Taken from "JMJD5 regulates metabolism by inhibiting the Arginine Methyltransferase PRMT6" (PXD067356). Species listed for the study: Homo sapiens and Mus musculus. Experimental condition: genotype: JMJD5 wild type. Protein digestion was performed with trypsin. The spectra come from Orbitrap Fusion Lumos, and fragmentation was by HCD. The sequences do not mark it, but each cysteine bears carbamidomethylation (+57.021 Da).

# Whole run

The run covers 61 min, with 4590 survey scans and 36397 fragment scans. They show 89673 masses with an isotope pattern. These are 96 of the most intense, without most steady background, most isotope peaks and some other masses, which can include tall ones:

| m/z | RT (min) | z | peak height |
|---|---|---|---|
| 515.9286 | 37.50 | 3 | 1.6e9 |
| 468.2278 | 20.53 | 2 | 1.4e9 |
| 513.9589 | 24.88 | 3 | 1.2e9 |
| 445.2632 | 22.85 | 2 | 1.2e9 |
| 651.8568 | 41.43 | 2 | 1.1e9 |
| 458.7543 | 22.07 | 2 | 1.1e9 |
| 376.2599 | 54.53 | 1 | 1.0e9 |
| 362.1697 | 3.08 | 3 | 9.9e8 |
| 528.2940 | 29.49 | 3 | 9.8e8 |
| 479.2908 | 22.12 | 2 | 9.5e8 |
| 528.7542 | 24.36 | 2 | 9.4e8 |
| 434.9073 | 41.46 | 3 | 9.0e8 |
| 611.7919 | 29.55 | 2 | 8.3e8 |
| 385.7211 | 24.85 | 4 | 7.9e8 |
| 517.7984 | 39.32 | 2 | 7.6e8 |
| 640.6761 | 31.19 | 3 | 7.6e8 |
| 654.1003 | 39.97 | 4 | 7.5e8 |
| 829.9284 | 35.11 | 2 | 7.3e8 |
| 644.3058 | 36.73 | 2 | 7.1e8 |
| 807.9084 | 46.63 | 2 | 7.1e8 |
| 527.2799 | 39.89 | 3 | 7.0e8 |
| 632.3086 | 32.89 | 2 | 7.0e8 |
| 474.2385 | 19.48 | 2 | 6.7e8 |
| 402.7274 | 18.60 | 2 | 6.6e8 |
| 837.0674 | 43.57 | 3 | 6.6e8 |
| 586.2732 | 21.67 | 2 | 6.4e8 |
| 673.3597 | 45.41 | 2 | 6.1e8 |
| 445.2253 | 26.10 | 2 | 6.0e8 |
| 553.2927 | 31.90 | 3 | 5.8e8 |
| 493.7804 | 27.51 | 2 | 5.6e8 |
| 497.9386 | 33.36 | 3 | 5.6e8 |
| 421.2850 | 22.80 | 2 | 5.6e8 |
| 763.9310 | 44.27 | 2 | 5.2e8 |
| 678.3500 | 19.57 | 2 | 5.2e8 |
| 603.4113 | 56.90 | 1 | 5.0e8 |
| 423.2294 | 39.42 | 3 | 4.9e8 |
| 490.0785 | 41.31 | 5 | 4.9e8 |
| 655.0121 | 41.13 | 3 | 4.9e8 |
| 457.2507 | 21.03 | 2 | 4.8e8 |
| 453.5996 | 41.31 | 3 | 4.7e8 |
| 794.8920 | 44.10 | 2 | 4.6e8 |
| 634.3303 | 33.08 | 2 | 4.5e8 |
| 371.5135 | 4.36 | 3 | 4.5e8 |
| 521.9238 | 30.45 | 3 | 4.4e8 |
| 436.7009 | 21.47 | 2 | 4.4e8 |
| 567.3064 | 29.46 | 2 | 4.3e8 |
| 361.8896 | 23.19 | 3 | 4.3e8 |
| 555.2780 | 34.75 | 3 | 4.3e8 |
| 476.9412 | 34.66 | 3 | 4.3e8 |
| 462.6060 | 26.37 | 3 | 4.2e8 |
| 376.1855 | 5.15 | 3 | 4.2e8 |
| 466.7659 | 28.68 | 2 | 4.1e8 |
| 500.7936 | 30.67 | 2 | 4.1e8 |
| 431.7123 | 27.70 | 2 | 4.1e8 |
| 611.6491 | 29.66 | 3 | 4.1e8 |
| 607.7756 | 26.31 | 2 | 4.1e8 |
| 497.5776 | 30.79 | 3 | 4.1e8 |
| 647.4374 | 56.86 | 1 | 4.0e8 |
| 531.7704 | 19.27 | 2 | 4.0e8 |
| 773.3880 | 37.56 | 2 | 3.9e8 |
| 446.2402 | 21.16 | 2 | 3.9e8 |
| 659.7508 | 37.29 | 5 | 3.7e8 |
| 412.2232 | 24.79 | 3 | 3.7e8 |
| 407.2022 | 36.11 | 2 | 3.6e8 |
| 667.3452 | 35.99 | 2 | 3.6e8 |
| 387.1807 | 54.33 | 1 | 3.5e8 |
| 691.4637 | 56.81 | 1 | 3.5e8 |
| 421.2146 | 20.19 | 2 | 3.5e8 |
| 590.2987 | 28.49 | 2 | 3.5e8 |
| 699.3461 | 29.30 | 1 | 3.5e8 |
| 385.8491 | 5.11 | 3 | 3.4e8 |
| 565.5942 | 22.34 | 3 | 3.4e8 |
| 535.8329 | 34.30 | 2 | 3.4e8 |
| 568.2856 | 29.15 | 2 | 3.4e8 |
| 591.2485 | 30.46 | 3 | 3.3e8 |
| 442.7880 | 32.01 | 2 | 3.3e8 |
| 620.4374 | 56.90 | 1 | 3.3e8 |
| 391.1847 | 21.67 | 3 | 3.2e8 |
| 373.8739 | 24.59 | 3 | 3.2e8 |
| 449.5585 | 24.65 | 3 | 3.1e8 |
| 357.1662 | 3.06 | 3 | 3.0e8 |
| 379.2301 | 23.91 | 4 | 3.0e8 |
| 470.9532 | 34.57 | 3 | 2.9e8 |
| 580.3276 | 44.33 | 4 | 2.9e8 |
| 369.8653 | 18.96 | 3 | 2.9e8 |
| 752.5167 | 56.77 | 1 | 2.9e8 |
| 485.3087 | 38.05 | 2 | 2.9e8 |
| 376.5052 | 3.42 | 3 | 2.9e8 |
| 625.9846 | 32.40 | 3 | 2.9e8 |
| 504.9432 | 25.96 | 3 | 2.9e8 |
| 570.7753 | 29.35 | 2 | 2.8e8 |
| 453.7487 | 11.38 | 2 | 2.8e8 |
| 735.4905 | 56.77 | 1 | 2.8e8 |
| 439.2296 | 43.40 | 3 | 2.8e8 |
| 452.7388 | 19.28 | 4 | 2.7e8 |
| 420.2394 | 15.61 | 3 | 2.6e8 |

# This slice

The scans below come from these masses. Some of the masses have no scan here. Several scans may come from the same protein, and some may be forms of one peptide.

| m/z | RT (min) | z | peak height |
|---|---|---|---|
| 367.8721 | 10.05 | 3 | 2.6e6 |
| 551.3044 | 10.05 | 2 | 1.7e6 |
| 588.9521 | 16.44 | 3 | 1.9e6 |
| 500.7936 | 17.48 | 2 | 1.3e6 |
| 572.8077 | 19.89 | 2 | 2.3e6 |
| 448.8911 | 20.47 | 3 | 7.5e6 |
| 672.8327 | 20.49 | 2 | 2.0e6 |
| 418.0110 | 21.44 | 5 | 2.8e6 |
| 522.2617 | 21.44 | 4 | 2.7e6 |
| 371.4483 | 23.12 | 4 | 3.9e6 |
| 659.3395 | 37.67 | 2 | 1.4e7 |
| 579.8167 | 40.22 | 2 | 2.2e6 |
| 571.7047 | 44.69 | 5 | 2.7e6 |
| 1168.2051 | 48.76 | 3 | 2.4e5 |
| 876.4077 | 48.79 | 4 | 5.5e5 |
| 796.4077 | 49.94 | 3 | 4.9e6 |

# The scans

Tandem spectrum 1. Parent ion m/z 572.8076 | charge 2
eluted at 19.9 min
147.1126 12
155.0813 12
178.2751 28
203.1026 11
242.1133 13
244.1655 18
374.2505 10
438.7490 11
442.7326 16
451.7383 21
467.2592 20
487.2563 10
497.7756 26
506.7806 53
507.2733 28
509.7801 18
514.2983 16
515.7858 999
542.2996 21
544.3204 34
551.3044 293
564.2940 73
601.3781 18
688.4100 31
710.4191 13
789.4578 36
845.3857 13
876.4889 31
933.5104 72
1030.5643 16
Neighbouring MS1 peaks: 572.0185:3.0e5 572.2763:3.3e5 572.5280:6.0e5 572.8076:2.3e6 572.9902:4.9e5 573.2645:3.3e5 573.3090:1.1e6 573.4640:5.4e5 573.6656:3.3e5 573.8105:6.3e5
Suggested sequence: (carb)-APGSTSNLARK
Certainty: 0.90
Peak identities: 147.1126 [y1]; 155.0813 [PG internal]; 242.1133 [PGS internal]; 374.2505 [y3]; 438.7490 [y8++]; 467.2592 [y9++]; 506.7806 [y10-H2O++]; 507.2733 [y10-NH3++]; 515.7858 [y10++]; 564.2940 [prec-NH3++]; 601.3781 [y5]; 688.4100 [y6]; 789.4578 [y7]; 876.4889 [y8]; 933.5104 [y9]; 1030.5643 [y10]

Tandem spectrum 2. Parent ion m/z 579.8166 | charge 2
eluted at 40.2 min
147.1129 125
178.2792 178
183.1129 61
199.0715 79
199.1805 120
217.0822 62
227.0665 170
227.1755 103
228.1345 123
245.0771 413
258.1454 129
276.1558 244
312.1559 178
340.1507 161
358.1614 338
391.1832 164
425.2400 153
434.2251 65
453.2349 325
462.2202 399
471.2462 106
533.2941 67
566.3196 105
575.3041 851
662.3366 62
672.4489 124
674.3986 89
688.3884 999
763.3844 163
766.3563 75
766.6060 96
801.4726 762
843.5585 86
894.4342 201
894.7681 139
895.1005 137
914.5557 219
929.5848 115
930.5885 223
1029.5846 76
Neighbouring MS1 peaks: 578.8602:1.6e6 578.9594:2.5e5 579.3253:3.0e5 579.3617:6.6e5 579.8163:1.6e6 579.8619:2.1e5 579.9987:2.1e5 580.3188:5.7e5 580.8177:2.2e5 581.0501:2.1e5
Suggested sequence: EDILLLADEK
Certainty: 0.99
Peak identities: 147.1129 [y1]; 199.1805 [IL-CO internal]; 217.0822 [a2]; 227.0665 [b2-H2O]; 227.1755 [IL internal]; 245.0771 [b2]; 258.1454 [y2-H2O]; 276.1558 [y2]; 340.1507 [b3-H2O]; 358.1614 [b3]; 391.1832 [y3]; 453.2349 [b4-H2O]; 462.2202 [y4]; 471.2462 [b4]; 566.3196 [b5-H2O]; 575.3041 [y5]; 688.3884 [y6]; 801.4726 [y7]; 914.5557 [y8]; 1029.5846 [y9]

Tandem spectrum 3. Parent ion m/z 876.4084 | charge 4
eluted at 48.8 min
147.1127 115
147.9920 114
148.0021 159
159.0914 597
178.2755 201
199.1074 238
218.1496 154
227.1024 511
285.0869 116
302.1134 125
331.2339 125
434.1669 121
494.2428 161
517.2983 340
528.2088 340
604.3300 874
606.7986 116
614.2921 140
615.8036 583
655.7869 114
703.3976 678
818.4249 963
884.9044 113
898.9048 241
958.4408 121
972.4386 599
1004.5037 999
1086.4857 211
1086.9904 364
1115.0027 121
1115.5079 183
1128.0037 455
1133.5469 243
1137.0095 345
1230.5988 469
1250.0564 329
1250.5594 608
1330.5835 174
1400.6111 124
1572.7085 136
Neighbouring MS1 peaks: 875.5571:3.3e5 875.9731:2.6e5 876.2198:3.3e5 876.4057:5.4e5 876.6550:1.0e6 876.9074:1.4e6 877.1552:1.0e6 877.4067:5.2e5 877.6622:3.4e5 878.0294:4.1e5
Suggested sequence: GDNFIMHSNTNVLESHFPMTPEWDVSGELAK
Certainty: 0.90
Lower-ranked matches: GDNFIMHSNTNVIESHFPMTPEWDVSGELAK 0.10
Peak identities for the first candidate: 147.1127 [y1]; 159.0914 [imm(W)]; 199.1074 [TP internal]; 218.1496 [y2]; 227.1024 [PE internal]; 302.1134 [WD internal]; 331.2339 [y3]; 434.1669 [b4]; 494.2428 [y9-NH3++]; 517.2983 [y5]; 528.2088 [PEWD internal]; 604.3300 [y6]; 606.7986 [y11-H2O++]; 615.8036 [y11++]; 703.3976 [y7]; 818.4249 [y8]; 898.9048 [b16++]; 972.4386 [b17++]; 1004.5037 [y9]; 1086.4857 [b19++]; 1086.9904 [b19++ M+1]; 1128.0037 [b20-H2O++]; 1133.5469 [y10]; 1137.0095 [b20++]; 1230.5988 [y11]; 1250.0564 [b22++]; 1250.5594 [b22++ M+1]; 1330.5835 [b12]; 1400.6111 [b24++]; 1572.7085 [b14]

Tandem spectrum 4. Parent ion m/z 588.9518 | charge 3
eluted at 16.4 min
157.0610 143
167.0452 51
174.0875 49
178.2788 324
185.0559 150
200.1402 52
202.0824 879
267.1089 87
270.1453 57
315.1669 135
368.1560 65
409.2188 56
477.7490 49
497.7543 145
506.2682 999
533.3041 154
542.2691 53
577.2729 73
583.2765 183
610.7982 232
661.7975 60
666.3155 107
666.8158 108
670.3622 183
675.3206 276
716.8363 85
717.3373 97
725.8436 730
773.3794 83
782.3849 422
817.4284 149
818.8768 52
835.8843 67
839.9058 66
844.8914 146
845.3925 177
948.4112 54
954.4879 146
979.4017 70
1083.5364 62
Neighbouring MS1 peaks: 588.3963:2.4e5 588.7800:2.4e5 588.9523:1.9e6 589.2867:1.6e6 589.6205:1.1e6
Suggested sequence: SNLTEHEHFHTREK
Certainty: 0.99
Peak identities: 174.0875 [a2]; 185.0559 [b2-NH3]; 202.0824 [b2]; 267.1089 [EH internal]; 315.1669 [b3]; 368.1560 [TEH internal]; 409.2188 [y6++]; 477.7490 [y7++]; 533.3041 [y4]; 542.2691 [y8++]; 583.2765 [prec-NH3+++]; 610.7982 [y9++]; 666.3155 [y10-H2O++]; 666.8158 [y10-H2O++ M+1]; 670.3622 [y5]; 675.3206 [y10++]; 716.8363 [y11-H2O++]; 717.3373 [y11-NH3++]; 725.8436 [y11++]; 773.3794 [y12-H2O++]; 782.3849 [y12++]; 817.4284 [y6]; 948.4112 [b8]; 954.4879 [y7]; 1083.5364 [y8]

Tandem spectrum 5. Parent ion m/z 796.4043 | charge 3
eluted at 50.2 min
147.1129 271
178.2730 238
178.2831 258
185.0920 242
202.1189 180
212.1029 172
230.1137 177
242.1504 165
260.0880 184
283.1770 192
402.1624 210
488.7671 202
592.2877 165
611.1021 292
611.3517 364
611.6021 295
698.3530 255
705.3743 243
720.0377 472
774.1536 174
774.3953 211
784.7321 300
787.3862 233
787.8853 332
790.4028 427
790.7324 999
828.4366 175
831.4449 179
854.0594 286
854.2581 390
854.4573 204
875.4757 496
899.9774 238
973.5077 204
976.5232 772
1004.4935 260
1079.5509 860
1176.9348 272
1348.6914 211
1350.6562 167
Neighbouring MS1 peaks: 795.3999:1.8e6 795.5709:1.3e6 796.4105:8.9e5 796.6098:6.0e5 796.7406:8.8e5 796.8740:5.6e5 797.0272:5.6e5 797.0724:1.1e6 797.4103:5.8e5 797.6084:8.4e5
Suggested sequence: QTPDFHTVIGDTVTGLLERCK
Certainty: 0.99
Peak identities: 147.1129 [y1]; 202.1189 [a2]; 212.1029 [b2-H2O]; 230.1137 [b2]; 488.7671 [y8++]; 592.2877 [y4]; 705.3743 [y5]; 720.0377 [y19+++]; 790.4028 [prec-H2O+++]; 790.7324 [prec-NH3+++]; 831.4449 [y15++]; 875.4757 [y7]; 899.9774 [y16++]; 973.5077 [y17++]; 976.5232 [y8]; 1079.5509 [y19++]; 1348.6914 [y12]

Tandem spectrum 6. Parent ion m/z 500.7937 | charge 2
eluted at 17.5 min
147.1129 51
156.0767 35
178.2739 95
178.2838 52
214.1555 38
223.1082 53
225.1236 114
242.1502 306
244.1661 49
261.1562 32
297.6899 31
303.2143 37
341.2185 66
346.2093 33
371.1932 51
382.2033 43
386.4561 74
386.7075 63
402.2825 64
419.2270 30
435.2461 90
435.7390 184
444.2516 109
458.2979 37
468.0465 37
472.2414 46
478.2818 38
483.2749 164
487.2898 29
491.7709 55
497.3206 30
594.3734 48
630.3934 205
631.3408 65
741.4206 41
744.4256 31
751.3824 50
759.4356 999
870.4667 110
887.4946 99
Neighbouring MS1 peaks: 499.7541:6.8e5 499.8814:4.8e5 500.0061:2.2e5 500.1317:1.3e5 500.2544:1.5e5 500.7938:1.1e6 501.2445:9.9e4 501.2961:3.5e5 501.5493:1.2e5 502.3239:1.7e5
Suggested sequence: LQEEVVRK
Certainty: 0.99
Peak identities: 147.1129 [y1]; 214.1555 [a2]; 225.1236 [b2-NH3]; 242.1502 [b2]; 303.2143 [y2]; 371.1932 [b3]; 402.2825 [y3]; 419.2270 [b7-NH3++]; 435.2461 [y7-H2O++]; 435.7390 [y7-NH3++]; 444.2516 [y7++]; 630.3934 [y5]; 741.4206 [y6-H2O]; 759.4356 [y6]; 870.4667 [y7-NH3]; 887.4946 [y7]

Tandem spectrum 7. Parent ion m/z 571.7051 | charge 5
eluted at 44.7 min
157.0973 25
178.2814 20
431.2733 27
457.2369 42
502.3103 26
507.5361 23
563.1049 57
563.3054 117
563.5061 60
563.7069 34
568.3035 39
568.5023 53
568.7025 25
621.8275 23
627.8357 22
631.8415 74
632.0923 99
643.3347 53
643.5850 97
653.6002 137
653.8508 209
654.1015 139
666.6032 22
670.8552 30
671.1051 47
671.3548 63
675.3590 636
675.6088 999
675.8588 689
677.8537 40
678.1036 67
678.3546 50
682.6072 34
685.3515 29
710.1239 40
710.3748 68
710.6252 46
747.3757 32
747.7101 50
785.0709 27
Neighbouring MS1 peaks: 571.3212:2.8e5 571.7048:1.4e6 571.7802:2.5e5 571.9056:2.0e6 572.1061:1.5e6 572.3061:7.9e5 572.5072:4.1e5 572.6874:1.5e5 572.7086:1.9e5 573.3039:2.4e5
Suggested sequence: no reliable match

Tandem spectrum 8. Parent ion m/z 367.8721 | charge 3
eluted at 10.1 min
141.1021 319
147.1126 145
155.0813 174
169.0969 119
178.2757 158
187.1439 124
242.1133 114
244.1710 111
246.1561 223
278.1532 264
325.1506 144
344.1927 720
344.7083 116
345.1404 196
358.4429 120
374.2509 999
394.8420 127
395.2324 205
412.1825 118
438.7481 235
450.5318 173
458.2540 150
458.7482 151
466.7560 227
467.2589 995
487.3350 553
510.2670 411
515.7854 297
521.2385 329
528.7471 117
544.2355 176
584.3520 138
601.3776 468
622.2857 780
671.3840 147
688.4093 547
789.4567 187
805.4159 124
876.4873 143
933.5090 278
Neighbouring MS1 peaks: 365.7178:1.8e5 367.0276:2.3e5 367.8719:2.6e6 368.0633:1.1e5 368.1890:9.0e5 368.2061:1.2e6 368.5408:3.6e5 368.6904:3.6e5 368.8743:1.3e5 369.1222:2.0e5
Against scan 1, this peptide measures about 43.01 Da lighter. Shared peaks include scan 1's y5, y6, y7, y8, y8++, y9, y9++ and y10++.
Suggested sequence: APGSTSNLARK
Certainty: 0.99
Peak identities: 141.1021 [a2]; 147.1126 [y1]; 155.0813 [PG internal]; 169.0969 [b2]; 242.1133 [PGS internal]; 244.1710 [y4++]; 344.1927 [y10+++]; 344.7083 [y6++]; 374.2509 [y3]; 395.2324 [y7++]; 438.7481 [y8++]; 458.2540 [y9-H2O++]; 458.7482 [y9-NH3++]; 467.2589 [y9++]; 487.3350 [y4]; 515.7854 [y10++]; 544.2355 [PGSTSN internal]; 584.3520 [y5-NH3]; 601.3776 [y5]; 671.3840 [y6-NH3]; 688.4093 [y6]; 789.4567 [y7]; 876.4873 [y8]; 933.5090 [y9]

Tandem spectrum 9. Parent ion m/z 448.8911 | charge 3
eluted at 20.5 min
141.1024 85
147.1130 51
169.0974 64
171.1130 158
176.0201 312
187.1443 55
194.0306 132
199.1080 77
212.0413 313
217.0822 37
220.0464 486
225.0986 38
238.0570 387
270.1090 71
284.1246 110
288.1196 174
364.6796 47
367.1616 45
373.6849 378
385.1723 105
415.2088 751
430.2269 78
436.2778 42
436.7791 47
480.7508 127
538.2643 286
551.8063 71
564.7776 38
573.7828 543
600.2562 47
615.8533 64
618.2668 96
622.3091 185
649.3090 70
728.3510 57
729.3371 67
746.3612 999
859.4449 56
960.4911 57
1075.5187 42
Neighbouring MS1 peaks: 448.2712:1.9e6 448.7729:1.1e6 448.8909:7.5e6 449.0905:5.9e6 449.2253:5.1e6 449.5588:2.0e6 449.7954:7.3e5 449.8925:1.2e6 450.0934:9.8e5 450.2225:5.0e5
Suggested sequence: TPADTLPGRCEK
Certainty: 0.99
Peak identities: 141.1024 [PA-CO internal]; 147.1130 [y1]; 169.0974 [PA internal]; 171.1130 [a2]; 199.1080 [b2]; 217.0822 [DT internal]; 270.1090 [ADT-H2O internal]; 284.1246 [PAD internal]; 288.1196 [ADT internal]; 364.6796 [y6-H2O++]; 367.1616 [b4-H2O]; 373.6849 [y6++]; 385.1723 [b4]; 415.2088 [y11+++]; 430.2269 [y7++]; 480.7508 [y8++]; 538.2643 [y9++]; 564.7776 [y10-H2O++]; 573.7828 [y10++]; 600.2562 [PGRCE internal]; 622.3091 [y11++]; 649.3090 [y5]; 728.3510 [y6-H2O]; 729.3371 [y6-NH3]; 746.3612 [y6]; 859.4449 [y7]; 960.4911 [y8]; 1075.5187 [y9]

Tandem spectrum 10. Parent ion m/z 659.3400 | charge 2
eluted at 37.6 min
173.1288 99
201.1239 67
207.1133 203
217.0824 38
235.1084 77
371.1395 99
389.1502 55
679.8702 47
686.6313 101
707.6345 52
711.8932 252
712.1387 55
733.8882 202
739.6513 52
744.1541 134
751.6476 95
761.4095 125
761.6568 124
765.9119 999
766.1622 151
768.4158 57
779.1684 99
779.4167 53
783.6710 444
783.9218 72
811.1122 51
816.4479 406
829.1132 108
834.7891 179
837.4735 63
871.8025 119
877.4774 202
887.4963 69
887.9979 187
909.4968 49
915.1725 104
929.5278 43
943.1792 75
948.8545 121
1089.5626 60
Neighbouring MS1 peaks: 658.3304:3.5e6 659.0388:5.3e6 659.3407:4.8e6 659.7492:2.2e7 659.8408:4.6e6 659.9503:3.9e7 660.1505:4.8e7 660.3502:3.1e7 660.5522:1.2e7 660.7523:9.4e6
Suggested sequence: EVCIPEIVSGSK
Certainty: 0.90
Peak identities: 201.1239 [a2]; 371.1395 [b3-H2O]; 389.1502 [b3]; 816.4479 [y8]; 929.5278 [y9]; 1089.5626 [y10]

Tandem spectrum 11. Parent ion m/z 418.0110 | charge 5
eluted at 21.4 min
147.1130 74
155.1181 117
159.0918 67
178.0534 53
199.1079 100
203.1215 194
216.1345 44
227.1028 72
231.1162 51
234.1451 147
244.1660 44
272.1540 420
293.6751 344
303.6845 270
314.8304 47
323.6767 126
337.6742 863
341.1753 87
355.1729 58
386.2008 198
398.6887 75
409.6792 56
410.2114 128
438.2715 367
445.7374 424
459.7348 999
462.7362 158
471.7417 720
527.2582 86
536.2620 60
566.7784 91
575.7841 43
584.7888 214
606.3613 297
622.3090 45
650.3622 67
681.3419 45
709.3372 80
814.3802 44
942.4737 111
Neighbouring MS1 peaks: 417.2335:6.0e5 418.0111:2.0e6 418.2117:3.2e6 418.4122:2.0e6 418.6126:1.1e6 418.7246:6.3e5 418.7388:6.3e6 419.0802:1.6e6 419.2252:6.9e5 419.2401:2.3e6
Suggested sequence: RRTEMPFPEPSRGSSHSK
Certainty: 0.90
Peak identities: 147.1130 [y1]; 199.1079 [PE-CO internal]; 216.1345 [y2-H2O]; 227.1028 [PE internal]; 234.1451 [y2]; 272.1540 [b4++]; 314.8304 [y9+++]; 337.6742 [b5++]; 386.2008 [b6++]; 459.7348 [b7++]; 462.7362 [y9-H2O++]; 471.7417 [y9++]; 527.2582 [y5-H2O]; 536.2620 [y10++]; 575.7841 [y11-H2O++]; 584.7888 [y11++]; 942.4737 [y9]

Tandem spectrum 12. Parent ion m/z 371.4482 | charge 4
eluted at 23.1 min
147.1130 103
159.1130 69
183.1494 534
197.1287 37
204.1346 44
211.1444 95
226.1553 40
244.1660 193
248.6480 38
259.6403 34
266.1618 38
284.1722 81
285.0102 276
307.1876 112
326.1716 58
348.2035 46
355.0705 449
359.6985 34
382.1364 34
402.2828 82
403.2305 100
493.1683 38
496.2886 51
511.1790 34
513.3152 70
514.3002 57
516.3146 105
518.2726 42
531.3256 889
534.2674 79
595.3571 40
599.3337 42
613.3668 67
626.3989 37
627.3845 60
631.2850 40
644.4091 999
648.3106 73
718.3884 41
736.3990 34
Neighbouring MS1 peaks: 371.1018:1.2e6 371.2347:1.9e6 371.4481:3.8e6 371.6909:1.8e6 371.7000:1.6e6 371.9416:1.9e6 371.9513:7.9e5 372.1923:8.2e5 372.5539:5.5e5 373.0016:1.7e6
Suggested sequence: PLHSTLSVNSYHK
Certainty: 0.99
Peak identities: 147.1130 [y1]; 183.1494 [a2]; 211.1444 [b2]; 259.6403 [b5-H2O++]; 266.1618 [y2-H2O]; 284.1722 [y2]; 348.2035 [b3]; 359.6985 [b7-H2O++]; 518.2726 [b5-H2O]; 534.2674 [y4]; 631.2850 [y5-NH3]; 648.3106 [y5]; 718.3884 [b7-H2O]; 736.3990 [b7]

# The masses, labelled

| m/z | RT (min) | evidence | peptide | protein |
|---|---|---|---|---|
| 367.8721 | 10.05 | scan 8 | APGSTSNLARK | GTSE1 |
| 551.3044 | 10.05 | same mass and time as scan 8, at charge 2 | APGSTSNLARK | GTSE1 |
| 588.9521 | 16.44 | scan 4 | SNLTEHEHFHTREK | ZNF146 |
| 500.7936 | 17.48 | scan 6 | LQEEVVRK | IQGAP3 |
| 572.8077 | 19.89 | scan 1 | (carb)-APGSTSNLARK | GTSE1 |
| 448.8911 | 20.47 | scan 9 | TPADTLPGRCEK | STOX2 |
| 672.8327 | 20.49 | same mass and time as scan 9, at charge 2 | TPADTLPGRCEK | STOX2 |
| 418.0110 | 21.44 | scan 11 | RRTEMPFPEPSRGSSHSK | STOX2 |
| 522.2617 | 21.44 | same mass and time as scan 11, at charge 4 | RRTEMPFPEPSRGSSHSK | STOX2 |
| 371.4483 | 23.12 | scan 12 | PLHSTLSVNSYHK | STOX2 |
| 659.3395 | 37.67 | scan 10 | EVCIPEIVSGSK | STOX2 |
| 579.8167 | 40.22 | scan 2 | EDILLLADEK | GTSE1 |
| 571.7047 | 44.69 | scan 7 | no label | - |
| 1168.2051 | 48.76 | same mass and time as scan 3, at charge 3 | GDNFIMHSNTNVLESHFPMTPEWDVSGELAK | STOX2 |
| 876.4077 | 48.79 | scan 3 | GDNFIMHSNTNVLESHFPMTPEWDVSGELAK | STOX2 |
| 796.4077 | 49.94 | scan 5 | QTPDFHTVIGDTVTGLLERCK | NOL11 |

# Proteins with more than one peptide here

- Scans 1, 2 and 8: 2 peptides of G2 and S phase-expressed protein 1 (GTSE1, Q9NYZ3). These scans cover residues 26-35 and 319-329 of its 739 residues.
- Scans 3, 9, 10, 11 and 12: 5 peptides of Storkhead-box protein 2 (STOX2, Q9P2F5). These scans cover residues 418-466, 553-564, 706-718 and 730-741 of its 926 residues.